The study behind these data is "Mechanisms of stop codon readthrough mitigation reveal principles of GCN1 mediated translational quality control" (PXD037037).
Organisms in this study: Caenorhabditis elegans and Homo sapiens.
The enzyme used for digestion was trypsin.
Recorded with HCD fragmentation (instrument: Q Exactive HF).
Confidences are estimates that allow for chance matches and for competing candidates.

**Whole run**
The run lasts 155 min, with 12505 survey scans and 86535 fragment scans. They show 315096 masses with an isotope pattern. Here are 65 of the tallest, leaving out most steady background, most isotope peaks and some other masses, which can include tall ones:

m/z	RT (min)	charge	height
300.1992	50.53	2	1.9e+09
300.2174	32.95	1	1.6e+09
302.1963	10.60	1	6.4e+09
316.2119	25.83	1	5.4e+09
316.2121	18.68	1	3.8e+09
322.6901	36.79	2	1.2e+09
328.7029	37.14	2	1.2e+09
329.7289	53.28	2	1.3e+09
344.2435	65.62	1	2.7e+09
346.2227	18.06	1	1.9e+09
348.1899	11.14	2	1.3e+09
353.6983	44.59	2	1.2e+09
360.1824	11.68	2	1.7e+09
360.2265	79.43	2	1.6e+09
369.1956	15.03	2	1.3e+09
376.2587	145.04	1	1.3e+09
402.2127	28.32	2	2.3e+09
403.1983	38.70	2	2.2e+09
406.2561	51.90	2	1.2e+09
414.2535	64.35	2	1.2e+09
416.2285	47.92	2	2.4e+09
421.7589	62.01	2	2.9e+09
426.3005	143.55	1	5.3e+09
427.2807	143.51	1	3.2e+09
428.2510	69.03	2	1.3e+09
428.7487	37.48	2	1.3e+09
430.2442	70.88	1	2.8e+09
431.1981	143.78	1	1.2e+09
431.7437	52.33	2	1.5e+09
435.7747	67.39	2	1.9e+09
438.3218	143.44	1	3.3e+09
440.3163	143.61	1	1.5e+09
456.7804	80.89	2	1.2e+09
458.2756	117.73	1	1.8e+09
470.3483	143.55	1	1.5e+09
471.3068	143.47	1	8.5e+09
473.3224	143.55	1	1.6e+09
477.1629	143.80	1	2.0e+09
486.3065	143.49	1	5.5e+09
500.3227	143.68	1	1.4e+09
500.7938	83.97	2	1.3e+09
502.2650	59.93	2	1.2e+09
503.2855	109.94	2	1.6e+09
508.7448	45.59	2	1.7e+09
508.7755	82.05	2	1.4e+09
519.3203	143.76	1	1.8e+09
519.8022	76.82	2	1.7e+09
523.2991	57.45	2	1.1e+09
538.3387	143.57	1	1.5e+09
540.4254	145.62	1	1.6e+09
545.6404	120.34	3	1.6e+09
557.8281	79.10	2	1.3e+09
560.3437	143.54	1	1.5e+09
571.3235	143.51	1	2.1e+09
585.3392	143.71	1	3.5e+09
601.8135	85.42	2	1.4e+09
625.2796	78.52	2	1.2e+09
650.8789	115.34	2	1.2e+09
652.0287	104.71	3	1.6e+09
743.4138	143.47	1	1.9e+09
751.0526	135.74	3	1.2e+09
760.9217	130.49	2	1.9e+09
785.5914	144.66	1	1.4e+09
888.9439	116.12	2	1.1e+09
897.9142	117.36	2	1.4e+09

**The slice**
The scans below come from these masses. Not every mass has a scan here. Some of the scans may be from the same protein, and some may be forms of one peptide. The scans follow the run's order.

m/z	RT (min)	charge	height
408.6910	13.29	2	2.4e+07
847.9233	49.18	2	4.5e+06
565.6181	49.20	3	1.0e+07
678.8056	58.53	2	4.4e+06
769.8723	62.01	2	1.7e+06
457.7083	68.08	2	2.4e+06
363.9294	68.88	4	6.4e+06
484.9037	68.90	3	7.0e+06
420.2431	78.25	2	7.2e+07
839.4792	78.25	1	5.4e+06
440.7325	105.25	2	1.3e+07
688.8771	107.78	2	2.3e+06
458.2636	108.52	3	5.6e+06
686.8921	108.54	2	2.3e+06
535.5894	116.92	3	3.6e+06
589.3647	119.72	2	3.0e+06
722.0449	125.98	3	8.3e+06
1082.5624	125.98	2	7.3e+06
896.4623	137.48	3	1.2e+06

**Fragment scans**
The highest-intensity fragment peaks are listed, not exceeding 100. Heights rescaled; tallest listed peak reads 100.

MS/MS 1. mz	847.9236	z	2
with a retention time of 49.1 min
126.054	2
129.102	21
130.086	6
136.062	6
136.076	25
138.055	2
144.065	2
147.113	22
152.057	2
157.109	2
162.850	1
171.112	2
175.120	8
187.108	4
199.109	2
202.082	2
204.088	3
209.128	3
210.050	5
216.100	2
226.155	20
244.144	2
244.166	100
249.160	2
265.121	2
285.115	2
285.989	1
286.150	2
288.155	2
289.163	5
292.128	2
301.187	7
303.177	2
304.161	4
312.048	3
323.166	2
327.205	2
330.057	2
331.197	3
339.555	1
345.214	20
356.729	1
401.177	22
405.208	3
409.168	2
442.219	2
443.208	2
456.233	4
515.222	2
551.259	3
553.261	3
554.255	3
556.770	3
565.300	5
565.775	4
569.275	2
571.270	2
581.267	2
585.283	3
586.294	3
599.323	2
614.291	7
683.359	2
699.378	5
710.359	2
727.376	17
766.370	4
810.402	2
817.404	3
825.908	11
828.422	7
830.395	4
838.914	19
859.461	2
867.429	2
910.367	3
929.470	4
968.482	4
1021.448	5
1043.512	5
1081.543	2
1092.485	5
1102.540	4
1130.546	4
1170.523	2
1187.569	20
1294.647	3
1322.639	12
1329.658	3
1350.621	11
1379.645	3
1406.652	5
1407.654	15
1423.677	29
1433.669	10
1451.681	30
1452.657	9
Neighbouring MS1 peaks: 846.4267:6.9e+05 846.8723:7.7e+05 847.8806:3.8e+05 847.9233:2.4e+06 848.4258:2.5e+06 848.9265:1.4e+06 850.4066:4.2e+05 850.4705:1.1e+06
Candidates:
#1 REDNVITTNSGYTPK (prob. 99%)
Source protein: DOMON domain-containing protein Y73F4A.1 (Y73F4A.1, Q9XWC2)
Fragment assignments: 244.166 is y2 | 1451.681 is b13 | 1423.677 is a13 | 136.076 is immonium Y | 401.177 is b3 | 147.113 is y1 | 129.102 is y1-H2O | 226.155 is y2-H2O | 345.214 is y3 | 1187.569 is b11 | 838.914 is prec-H2O++ | 727.376 is b6 | 1322.639 is a12 | 1350.621 is b12 | 1433.669 is b13-H2O | 828.422 is b7 | 614.291 is b5 | 130.086 is y1-NH3 | 565.300 is y5 | 699.378 is a6 | 1043.512 is b9 | 929.470 is b8 | 766.370 is y7 | 565.775 is b10++ | 968.482 is y9 | 456.233 is b8-H2O++ | 1130.546 is b10 | 556.770 is b10-H2O++ | 585.283 is b11-H2O++ | 586.294 is a5 | 515.222 is b4 | 199.109 is int. TP | 867.429 is y8 | 810.402 is b7-H2O | 216.100 is int. TN | 327.205 is y3-H2O | 171.112 is int. TP-CO | 202.082 is int. NS | 1081.543 is y10 | 286.150 is b2 | 265.121 is int. YT

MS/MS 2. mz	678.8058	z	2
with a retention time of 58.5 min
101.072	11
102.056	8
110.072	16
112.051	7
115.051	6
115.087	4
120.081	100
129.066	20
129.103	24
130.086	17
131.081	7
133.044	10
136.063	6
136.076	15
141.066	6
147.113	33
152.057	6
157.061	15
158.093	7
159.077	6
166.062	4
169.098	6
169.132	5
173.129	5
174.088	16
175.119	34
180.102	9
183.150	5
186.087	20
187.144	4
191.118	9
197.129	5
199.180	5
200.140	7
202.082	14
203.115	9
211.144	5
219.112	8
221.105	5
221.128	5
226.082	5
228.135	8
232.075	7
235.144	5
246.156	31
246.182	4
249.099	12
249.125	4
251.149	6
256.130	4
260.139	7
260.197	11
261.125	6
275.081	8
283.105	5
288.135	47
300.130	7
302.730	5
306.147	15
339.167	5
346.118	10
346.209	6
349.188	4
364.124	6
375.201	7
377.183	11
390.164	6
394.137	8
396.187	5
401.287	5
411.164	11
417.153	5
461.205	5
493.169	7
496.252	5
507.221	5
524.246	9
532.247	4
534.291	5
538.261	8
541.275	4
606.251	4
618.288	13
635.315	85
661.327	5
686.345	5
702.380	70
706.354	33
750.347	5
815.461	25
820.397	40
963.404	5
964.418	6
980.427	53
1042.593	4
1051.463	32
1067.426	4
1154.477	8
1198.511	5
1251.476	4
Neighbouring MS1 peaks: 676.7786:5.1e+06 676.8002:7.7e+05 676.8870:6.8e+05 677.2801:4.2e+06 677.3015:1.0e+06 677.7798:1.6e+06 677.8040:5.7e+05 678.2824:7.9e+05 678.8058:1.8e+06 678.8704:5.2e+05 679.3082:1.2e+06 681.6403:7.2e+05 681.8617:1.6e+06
Candidates:
#1 GTFAC(+57.02)NAPYEAR (prob. 99%)
Source protein: 3-hydroxyanthranilate 3,4-dioxygenase (haao-1, Q19341)
Fragment assignments: 120.081 is immonium F | 635.315 is y5 | 980.427 is y8 | 288.135 is b3-H2O | 820.397 is y7 | 175.119 is y1 | 706.354 is y6 | 1051.463 is y9 | 246.156 is y2 | 136.076 is immonium Y | 306.147 is b3 | 618.288 is y5-NH3 | 377.183 is b4 | 133.044 is immonium C(cam) | 346.118 is int. AC(+57.02)N | 191.118 is int. FA-CO | 275.081 is int. C(+57.02)N | 538.261 is y4 | 219.112 is int. FA | 102.056 is immonium E | 375.201 is y3 | 232.075 is int. AC(+57.02) | 158.093 is y1-NH3 | 131.081 is a2 | 390.164 is int. PYE | 261.125 is int. PY | 159.077 is b2 | 141.066 is b2-H2O | 169.098 is int. AP | 221.128 is int. TF-CO | 461.205 is int. APYE | 963.404 is y8-NH3 | 417.153 is int. AC(+57.02)NA | 249.125 is int. TF | 349.188 is a4
Probably mixed in: GAGQNIIPASTGAAK [z=2] - 129.066 is b2 | 147.113 is y1 | 186.087 is b3 | 346.209 is y4 | 534.291 is y6 | 541.275 is b6 | 702.380 is y8 | 815.461 is y9 | 1042.593 is y11

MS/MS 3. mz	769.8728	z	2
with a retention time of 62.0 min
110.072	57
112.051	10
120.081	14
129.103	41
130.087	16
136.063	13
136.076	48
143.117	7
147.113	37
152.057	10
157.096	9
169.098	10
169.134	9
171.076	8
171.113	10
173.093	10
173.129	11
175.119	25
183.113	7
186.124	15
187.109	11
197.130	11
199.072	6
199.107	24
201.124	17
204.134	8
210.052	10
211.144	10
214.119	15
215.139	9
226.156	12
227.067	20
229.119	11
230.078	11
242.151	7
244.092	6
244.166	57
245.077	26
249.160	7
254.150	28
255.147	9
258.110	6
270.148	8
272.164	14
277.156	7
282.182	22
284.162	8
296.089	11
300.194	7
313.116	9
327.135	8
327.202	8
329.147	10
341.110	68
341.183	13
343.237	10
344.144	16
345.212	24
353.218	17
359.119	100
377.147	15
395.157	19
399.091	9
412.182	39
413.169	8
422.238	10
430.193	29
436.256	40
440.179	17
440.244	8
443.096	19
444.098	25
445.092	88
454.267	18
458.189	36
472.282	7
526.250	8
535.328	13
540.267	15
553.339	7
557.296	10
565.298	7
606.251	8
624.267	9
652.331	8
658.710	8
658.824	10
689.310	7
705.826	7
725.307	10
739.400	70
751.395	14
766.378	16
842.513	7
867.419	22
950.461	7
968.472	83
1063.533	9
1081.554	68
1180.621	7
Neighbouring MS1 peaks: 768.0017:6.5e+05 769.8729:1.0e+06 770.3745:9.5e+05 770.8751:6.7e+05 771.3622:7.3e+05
Relative to scan 1, this peptide measures about 156.10 Da lighter. The peaks in common include that scan's y1, y2, y3, y5, y7, y8, y9 and y10. Moved by the same mass: scan 1's b3 to 245.077 (b2 here), b4 to 359.119 (b3 here), b5 to 458.189 (b4 here).
Candidates:
#1 EDNVITTNSGYTPK (prob. 99%)
Source protein: DOMON domain-containing protein Y73F4A.1 (Y73F4A.1, Q9XWC2)
Fragment assignments: 359.119 is b3 | 968.472 is y9 | 341.110 is b3-H2O | 1081.554 is y10 | 244.166 is y2 | 136.076 is immonium Y | 129.103 is y1-H2O | 147.113 is y1 | 458.189 is b4 | 430.193 is a4 | 245.077 is b2 | 345.212 is y3 | 867.419 is y8 | 227.067 is b2-H2O | 440.179 is b4-H2O | 766.378 is y7 | 130.087 is y1-NH3 | 226.156 is y2-H2O | 329.147 is int. DNV | 1063.533 is y10-H2O | 652.331 is y6 | 327.202 is y3-H2O | 950.461 is y9-H2O | 565.298 is y5 | 1180.621 is y11

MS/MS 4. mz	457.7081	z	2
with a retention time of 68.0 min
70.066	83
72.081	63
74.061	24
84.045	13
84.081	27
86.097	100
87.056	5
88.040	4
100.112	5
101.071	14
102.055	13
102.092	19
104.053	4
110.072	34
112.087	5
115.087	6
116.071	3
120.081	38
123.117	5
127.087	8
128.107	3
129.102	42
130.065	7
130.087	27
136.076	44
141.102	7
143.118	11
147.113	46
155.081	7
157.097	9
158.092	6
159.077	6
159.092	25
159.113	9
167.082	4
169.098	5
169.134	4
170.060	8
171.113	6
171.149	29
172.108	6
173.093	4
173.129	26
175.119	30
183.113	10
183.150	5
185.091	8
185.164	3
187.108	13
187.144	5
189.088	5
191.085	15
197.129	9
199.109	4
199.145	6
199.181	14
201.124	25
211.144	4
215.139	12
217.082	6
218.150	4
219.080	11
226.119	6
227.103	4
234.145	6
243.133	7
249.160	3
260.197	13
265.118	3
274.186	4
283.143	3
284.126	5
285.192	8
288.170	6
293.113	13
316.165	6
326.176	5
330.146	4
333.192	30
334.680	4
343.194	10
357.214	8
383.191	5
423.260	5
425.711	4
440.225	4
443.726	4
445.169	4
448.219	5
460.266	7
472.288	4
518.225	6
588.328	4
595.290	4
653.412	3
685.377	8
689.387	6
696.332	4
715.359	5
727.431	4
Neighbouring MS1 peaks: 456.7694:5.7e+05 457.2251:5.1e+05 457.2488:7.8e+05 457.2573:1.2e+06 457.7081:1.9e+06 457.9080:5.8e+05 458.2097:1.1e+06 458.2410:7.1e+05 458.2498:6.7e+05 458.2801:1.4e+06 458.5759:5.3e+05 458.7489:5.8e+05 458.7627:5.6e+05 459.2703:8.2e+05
Candidates:
#1 M(+15.99)ATFDWK (prob. 99%)
Source protein: Acyl-coenzyme A oxidase acox-3 (acox-3, Q20992)
Fragment assignments: 147.113 is y1 | 129.102 is y1-H2O | 120.081 is immonium F | 333.192 is y2 | 84.081 is immonium K-NH3 | 130.087 is y1-NH3 | 159.092 is immonium W | 74.061 is immonium T | 191.085 is a2 | 219.080 is b2 | 155.081 is b2-CH4SO | 316.165 is y2-NH3 | 518.225 is b5-CH4SO | 448.219 is y3 | 696.332 is y5 | 88.040 is immonium D | 425.711 is prec-CH4SO++ | 595.290 is y4 | 104.053 is immonium M

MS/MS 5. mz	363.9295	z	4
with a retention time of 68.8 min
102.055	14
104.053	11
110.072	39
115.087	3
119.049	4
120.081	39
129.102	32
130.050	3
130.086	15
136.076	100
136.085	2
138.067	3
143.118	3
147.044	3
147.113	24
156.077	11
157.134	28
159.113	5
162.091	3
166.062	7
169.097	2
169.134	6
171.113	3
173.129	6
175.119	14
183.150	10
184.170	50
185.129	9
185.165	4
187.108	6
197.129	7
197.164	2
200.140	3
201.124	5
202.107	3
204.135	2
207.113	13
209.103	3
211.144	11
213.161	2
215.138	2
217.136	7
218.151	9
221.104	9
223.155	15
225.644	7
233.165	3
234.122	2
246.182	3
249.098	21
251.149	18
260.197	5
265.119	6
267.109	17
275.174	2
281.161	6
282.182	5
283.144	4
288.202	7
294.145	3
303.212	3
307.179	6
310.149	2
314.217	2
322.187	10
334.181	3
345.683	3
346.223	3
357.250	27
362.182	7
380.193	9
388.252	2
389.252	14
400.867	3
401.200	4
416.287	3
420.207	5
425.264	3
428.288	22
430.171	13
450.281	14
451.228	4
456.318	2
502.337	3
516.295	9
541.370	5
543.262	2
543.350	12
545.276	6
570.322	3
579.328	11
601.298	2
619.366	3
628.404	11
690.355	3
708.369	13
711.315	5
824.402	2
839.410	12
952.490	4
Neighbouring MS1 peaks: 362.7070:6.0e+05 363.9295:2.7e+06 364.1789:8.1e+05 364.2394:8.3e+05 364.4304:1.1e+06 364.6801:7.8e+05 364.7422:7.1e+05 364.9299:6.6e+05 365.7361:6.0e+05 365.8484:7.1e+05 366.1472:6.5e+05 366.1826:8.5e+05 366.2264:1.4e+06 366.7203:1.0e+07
Candidates:
#1 AYEHIMEEFRK (prob. 99%)
Source protein: Acyl-coenzyme A oxidase acox-3 (acox-3, Q20992)
Fragment assignments: 136.076 is immonium Y | 110.072 is immonium H | 120.081 is immonium F | 129.102 is y1-H2O | 147.113 is y1 | 130.086 is y1-NH3 | 450.281 is y3 | 102.055 is immonium E | 207.113 is a2 | 430.171 is int. YEH | 708.369 is y5 | 839.410 is y6 | 579.328 is y4 | 104.053 is immonium M | 380.193 is int. EHI | 362.182 is int. EHI-H2O | 225.644 is y3++ | 545.276 is y8++ | 281.161 is y4-H2O++ | 420.207 is y6++ | 952.490 is y7 | 303.212 is y2 | 690.355 is y5-H2O | 345.683 is y5-H2O++ | 601.298 is y9-NH3++

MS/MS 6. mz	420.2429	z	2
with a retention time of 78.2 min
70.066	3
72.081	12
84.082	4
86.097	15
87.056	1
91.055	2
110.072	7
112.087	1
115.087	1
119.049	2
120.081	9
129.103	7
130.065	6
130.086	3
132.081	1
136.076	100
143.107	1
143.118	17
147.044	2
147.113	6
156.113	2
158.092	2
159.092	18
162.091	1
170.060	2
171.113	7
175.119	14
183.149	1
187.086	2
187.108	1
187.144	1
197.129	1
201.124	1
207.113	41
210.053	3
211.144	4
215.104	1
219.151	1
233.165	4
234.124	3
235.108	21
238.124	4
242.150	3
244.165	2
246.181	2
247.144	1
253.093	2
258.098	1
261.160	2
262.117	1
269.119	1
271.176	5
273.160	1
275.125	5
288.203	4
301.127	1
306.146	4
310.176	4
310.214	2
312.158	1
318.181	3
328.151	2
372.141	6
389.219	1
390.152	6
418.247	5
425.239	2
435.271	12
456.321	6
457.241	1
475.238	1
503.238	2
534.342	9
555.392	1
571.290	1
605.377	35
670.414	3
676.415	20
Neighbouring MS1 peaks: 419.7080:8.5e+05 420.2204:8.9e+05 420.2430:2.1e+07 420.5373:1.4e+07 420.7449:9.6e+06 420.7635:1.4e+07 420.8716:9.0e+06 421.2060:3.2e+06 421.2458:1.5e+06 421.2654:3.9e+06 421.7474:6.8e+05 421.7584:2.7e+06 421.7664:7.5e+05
Candidates:
#1 YAAVFIR (prob. 99%)
Source protein: Lysozyme-like protein 1 (lys-1, O62415)
Fragment assignments: 136.076 is immonium Y | 207.113 is a2 | 605.377 is y5 | 235.108 is b2 | 676.415 is y6 | 143.118 is int. AV-CO | 86.097 is immonium L/I | 175.119 is y1 | 435.271 is y3 | 72.081 is immonium V | 534.342 is y4 | 120.081 is immonium F | 171.113 is int. AV | 418.247 is y3-NH3 | 271.176 is y2-NH3 | 306.146 is b3 | 233.165 is int. FI-CO | 288.203 is y2 | 242.150 is int. AAV | 318.181 is int. AVF | 261.160 is int. FI | 158.092 is y1-NH3 | 219.151 is int. VF-CO | 247.144 is int. VF | 389.219 is int. AAVF | 112.087 is immonium R-NH3

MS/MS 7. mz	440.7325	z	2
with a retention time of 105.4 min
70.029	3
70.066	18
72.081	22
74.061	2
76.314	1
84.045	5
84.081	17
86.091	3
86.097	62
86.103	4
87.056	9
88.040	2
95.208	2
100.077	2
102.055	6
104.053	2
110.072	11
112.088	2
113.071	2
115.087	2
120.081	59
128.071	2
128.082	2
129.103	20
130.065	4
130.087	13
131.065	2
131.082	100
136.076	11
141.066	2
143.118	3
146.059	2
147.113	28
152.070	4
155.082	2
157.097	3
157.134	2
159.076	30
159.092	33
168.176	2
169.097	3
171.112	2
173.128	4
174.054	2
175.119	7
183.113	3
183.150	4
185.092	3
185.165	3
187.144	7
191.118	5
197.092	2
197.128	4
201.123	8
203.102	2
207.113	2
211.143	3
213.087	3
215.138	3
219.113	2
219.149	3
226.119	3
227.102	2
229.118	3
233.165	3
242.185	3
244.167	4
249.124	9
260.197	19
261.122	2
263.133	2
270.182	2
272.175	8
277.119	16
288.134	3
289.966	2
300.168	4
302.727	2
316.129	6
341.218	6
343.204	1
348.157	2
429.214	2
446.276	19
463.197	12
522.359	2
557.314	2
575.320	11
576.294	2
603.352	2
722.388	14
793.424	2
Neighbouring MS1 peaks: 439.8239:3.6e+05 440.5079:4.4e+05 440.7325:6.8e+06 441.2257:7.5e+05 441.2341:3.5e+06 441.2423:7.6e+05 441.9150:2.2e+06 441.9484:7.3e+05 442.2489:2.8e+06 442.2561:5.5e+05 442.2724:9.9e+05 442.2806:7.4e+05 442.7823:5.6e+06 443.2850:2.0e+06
Candidates:
#1 SAFEWLK (prob. 99%)
Source protein: Protein patched homolog 1 (ptc-1, Q09614)
Fragment assignments: 131.082 is a2 | 86.097 is immonium L/I | 120.081 is immonium F | 159.092 is immonium W | 159.076 is b2 | 147.113 is y1 | 129.103 is y1-H2O | 446.276 is y3 | 260.197 is y2 | 84.081 is immonium K-NH3 | 277.119 is int. FE | 722.388 is y5 | 130.087 is y1-NH3 | 463.197 is int. FEW | 575.320 is y4 | 249.124 is int. FE-CO | 272.175 is int. WL-CO | 102.055 is immonium E | 316.129 is int. EW | 191.118 is int. AF-CO | 84.045 is immonium E-H2O | 300.168 is int. WL | 288.134 is b3-H2O | 242.185 is y2-H2O | 219.113 is int. AF | 348.157 is int. AFE | 793.424 is y6 | 141.066 is b2-H2O | 429.214 is int. EWL

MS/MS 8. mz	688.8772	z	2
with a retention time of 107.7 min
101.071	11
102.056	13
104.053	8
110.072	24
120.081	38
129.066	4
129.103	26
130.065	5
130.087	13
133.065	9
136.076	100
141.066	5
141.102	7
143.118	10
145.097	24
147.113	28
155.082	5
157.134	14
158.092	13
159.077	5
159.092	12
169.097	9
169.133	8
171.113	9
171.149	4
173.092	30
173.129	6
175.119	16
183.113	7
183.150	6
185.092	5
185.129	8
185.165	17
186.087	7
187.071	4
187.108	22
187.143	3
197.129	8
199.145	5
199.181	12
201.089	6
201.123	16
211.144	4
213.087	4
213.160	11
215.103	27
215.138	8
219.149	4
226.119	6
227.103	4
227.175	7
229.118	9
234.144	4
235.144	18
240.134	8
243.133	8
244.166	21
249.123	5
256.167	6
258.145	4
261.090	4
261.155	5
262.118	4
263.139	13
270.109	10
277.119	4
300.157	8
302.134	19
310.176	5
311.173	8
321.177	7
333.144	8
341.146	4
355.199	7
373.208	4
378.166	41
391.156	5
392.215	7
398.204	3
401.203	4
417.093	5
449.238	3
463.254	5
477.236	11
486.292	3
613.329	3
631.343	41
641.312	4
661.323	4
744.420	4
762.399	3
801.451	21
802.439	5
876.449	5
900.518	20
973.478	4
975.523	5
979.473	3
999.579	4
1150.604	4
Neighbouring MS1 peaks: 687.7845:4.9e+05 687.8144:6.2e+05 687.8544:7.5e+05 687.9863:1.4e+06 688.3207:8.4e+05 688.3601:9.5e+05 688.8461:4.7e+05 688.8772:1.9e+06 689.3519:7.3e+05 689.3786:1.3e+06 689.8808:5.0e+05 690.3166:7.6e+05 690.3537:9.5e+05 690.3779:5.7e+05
Candidates:
#1 DVYVVGIPAAASSK (prob. 99%)
Source protein: Lysozyme-like protein 1 (lys-1, O62415)
Fragment assignments: 136.076 is immonium Y | 378.166 is b3 | 631.343 is y7 | 147.113 is y1 | 215.103 is b2 | 129.103 is y1-H2O | 187.108 is a2 | 801.451 is y9 | 900.518 is y10 | 130.087 is y1-NH3 | 477.236 is b4 | 311.173 is int. PAAA | 240.134 is int. PAA | 321.177 is y3 | 392.215 is y4 | 256.167 is int. VVG | 463.254 is y5 | 744.420 is y8 | 234.144 is y2 | 999.579 is y11 | 449.238 is a4 | 613.329 is y7-H2O | 398.204 is int. PAAAS

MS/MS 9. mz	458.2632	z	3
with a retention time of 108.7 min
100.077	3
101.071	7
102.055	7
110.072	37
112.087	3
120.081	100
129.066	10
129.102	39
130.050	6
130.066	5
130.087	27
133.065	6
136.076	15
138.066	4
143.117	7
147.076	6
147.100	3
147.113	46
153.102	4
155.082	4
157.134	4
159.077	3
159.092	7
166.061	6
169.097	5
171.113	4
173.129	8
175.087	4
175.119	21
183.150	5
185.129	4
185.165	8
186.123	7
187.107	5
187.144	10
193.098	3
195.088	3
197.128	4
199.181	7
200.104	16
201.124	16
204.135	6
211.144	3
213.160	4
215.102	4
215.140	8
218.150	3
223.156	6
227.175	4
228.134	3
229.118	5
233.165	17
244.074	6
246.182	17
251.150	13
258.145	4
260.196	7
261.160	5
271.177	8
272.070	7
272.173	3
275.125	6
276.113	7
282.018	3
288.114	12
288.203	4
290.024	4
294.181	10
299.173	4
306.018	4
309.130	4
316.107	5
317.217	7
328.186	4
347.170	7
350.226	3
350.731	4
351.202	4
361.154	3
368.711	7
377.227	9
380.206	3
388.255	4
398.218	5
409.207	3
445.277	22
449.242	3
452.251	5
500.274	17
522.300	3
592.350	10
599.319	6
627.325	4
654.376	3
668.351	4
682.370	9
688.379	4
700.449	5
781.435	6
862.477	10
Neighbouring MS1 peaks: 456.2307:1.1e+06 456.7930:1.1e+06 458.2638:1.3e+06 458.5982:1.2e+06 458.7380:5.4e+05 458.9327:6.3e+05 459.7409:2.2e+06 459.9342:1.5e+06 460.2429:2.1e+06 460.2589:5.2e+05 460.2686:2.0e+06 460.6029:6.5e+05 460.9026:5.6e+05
Candidates:
#1 LFLHGNVFGAAVK (prob. 99%)
Source protein: Acyl-coenzyme A oxidase acox-3 (acox-3, Q20992)
Fragment assignments: 120.081 is immonium F | 147.113 is y1 | 129.102 is y1-H2O | 110.072 is immonium H | 130.087 is y1-NH3 | 445.277 is y5 | 246.182 is y2 | 500.274 is y10++ | 233.165 is a2 | 200.104 is int. GAA | 862.477 is y9 | 592.350 is y6 | 682.370 is b6 | 317.217 is y3 | 347.170 is int. FGAA | 781.435 is b7 | 398.218 is int. FLH | 261.160 is b2 | 388.255 is y4 | 309.130 is int. HGN | 299.173 is int. GAAV | 654.376 is a6

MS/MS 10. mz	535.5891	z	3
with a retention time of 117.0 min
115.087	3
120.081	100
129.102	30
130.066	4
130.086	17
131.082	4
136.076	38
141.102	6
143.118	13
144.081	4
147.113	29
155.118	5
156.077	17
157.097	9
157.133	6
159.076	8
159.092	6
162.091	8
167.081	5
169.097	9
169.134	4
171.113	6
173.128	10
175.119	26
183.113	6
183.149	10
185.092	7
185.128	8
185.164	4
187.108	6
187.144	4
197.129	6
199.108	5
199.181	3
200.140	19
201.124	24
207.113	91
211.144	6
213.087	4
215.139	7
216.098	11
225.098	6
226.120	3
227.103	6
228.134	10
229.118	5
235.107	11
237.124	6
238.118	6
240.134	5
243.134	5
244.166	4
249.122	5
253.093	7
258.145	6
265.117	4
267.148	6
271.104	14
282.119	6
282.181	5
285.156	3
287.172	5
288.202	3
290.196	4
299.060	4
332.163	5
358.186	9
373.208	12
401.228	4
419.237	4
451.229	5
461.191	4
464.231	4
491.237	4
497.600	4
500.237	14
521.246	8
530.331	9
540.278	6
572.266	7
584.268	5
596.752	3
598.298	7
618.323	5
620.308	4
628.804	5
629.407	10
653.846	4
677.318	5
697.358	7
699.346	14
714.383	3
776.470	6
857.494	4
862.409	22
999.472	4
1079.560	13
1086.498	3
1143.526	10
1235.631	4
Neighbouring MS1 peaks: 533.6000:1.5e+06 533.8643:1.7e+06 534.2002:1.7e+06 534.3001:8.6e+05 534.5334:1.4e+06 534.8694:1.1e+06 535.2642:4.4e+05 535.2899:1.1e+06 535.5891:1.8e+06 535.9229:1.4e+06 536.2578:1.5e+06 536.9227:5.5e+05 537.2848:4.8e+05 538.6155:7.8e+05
Candidates:
#1 SFNLGSHYTFFER (prob. 99%)
Source protein: Protein patched homolog 1 (ptc-1, Q09614)
Fragment assignments: 120.081 is immonium F | 207.113 is a2 | 136.076 is immonium Y | 175.119 is y1 | 862.409 is y6 | 699.346 is y5 | 500.237 is y7++ | 235.107 is b2 | 1143.526 is y9 | 598.298 is y4 | 572.266 is y9++ | 282.119 is int. GSH | 258.145 is int. LGS | 628.804 is y10++ | 677.318 is y11-NH3++ | 240.134 is int. LGS-H2O | 451.229 is y3 | 491.237 is y7-H2O++ | 999.472 is y7 | 1086.498 is y8 | 285.156 is int. NLG | 226.120 is y3++

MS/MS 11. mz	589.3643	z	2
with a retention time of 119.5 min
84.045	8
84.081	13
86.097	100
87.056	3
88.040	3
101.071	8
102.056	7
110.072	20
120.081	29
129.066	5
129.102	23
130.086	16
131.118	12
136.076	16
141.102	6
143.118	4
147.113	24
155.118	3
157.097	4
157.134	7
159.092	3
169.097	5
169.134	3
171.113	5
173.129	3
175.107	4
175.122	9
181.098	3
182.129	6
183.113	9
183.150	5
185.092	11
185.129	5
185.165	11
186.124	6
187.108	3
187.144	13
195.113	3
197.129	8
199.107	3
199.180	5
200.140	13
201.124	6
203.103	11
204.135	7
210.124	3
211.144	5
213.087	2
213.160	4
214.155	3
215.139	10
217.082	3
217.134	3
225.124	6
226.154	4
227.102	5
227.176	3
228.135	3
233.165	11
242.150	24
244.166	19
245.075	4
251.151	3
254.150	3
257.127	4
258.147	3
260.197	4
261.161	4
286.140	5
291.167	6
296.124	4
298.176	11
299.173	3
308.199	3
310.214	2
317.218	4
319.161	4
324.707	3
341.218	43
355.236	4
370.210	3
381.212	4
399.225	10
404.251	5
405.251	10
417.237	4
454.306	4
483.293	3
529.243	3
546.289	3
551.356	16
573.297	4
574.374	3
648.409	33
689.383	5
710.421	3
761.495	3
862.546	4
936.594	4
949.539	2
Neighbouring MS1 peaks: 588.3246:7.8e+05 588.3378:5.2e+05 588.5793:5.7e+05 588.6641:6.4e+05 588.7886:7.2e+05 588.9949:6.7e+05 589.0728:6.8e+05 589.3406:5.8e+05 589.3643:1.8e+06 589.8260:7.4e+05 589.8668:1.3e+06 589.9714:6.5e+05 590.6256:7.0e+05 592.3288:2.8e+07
Candidates:
#1 TTLTLPPPLPK (prob. 98%)
Source protein: Protein patched homolog 1 (ptc-1, Q09614)
Fragment assignments: 86.097 is immonium L/I | 648.409 is y6 | 147.113 is y1 | 129.102 is y1-H2O | 244.166 is y2 | 551.356 is y5 | 130.086 is y1-NH3 | 84.081 is immonium K-NH3 | 185.092 is b2-H2O | 298.176 is b3-H2O | 203.103 is b2 | 405.251 is int. LPPP | 399.225 is b4-H2O | 454.306 is y4 | 175.107 is a2 | 226.154 is y2-H2O | 862.546 is y8 | 417.237 is b4 | 324.707 is y6++ | 761.495 is y7 | 308.199 is int. LPP

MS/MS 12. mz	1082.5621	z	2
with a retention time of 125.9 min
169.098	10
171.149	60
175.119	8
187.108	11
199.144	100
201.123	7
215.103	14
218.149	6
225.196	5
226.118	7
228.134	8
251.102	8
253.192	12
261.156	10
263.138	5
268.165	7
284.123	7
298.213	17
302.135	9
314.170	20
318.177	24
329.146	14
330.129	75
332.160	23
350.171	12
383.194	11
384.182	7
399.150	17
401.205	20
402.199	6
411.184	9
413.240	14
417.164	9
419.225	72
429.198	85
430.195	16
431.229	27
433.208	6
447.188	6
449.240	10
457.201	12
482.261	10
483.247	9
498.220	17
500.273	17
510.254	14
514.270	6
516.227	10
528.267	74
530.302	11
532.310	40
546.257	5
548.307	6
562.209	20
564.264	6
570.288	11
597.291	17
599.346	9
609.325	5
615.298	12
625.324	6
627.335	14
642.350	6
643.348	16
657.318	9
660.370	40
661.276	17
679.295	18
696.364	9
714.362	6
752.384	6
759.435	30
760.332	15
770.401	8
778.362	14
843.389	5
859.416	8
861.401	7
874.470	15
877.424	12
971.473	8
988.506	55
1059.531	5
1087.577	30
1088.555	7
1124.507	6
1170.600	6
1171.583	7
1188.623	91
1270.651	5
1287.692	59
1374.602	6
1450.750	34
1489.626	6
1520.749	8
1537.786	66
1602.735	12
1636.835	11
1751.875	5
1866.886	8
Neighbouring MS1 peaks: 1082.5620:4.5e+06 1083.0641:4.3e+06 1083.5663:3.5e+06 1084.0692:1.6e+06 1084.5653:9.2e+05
Candidates:
#1 VVVDDVSYVTVNDVQITGNK (prob. 99%)
Source protein: DOMON domain-containing protein Y73F4A.1 (Y73F4A.1, Q9XWC2)
Fragment assignments: 199.144 is b2 | 1188.623 is y11 | 429.198 is int. VVDD | 330.129 is int. VDD | 528.267 is b5 | 419.225 is y4 | 1537.786 is y14 | 171.149 is a2 | 1287.692 is y12 | 988.506 is y9 | 660.370 is y6 | 532.310 is y5 | 1450.750 is y13 | 1087.577 is y10 | 759.435 is y7 | 318.177 is y3 | 332.160 is int. VSY-H2O | 314.170 is int. VVD | 298.213 is b3 | 500.273 is a5 | 643.348 is y6-NH3 | 430.195 is int. TVND | 874.470 is y8 | 215.103 is int. VD | 510.254 is b5-H2O | 329.146 is int. VND | 627.335 is b6 | 413.240 is b4 | 350.171 is int. VSY | 457.201 is int. NDVQ | 877.424 is b8 | 187.108 is int. VS | 261.156 is y2 | 169.098 is int. VS-H2O | 449.240 is int. VSYV | 302.135 is int. DVS | 417.164 is int. DDVS | 696.364 is b7-H2O | 1520.749 is y14-NH3 | 859.416 is b8-H2O | 228.134 is int. VQ | 971.473 is y9-NH3 | 251.102 is int. SY | 201.123 is int. VT | 284.123 is int. DVS-H2O | 402.199 is y4-NH3 | 714.362 is b7 | 263.138 is int. YV | 1751.875 is y16 | 1059.531 is b10-H2O | 609.325 is b6-H2O

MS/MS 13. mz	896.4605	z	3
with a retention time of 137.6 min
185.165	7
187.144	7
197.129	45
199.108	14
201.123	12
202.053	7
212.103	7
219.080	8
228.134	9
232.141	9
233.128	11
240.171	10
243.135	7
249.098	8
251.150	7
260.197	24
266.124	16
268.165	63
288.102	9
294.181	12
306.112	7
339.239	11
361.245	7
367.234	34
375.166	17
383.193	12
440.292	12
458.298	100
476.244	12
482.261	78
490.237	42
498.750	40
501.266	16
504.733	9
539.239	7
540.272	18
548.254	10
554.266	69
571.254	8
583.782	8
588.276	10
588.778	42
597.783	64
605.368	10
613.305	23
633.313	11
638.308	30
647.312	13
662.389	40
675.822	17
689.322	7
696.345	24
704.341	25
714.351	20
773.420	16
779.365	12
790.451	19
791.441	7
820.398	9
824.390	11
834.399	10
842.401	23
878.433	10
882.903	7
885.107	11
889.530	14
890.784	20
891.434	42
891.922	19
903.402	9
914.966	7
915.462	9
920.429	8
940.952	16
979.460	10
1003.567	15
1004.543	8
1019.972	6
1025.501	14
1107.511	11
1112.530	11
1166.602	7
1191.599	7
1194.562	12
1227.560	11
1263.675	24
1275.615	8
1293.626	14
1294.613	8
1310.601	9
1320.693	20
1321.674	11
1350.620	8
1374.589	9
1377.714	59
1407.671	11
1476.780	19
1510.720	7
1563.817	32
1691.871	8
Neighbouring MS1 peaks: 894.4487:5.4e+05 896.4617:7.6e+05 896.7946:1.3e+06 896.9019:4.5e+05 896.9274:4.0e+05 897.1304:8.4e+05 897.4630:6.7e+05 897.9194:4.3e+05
Candidates: no reliable match

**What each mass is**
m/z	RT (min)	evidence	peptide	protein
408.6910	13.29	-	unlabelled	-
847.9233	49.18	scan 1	REDNVITTNSGYTPK	Y73F4A.1
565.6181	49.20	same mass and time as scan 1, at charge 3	REDNVITTNSGYTPK	Y73F4A.1
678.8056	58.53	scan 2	GTFAC(+57.02)NAPYEAR	haao-1
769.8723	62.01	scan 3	EDNVITTNSGYTPK	Y73F4A.1
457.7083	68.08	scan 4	M(+15.99)ATFDWK	acox-3
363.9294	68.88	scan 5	AYEHIMEEFRK	acox-3
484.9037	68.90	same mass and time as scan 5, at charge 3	AYEHIMEEFRK	acox-3
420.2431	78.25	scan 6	YAAVFIR	lys-1
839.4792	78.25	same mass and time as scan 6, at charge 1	YAAVFIR	lys-1
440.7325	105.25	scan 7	SAFEWLK	ptc-1
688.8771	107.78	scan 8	DVYVVGIPAAASSK	lys-1
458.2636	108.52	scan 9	LFLHGNVFGAAVK	acox-3
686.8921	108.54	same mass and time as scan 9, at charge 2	LFLHGNVFGAAVK	acox-3
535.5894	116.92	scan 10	SFNLGSHYTFFER	ptc-1
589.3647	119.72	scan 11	TTLTLPPPLPK	ptc-1
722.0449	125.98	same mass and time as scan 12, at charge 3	VVVDDVSYVTVNDVQITGNK	Y73F4A.1
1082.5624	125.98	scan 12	VVVDDVSYVTVNDVQITGNK	Y73F4A.1
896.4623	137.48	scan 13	unlabelled	-

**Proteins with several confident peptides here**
- Scans 1, 3 and 12: 3 peptides of DOMON domain-containing protein Y73F4A.1 (Y73F4A.1, Q9XWC2). These scans cover residues 75-89 and 93-112 of its 182 residues.
- Scans 4, 5 and 9: 3 peptides of Acyl-coenzyme A oxidase acox-3 (acox-3, Q20992). These scans cover residues 12-18, 103-115 and 632-642 of its 667 residues.
- Scans 6 and 8: 2 peptides of Lysozyme-like protein 1 (lys-1, O62415). These scans cover residues 82-88 and 260-273 of its 298 residues.
- Scans 7, 10 and 11: 3 peptides of Protein patched homolog 1 (ptc-1, Q09614). These scans cover residues 342-354, 495-501 and 1346-1356 of its 1408 residues.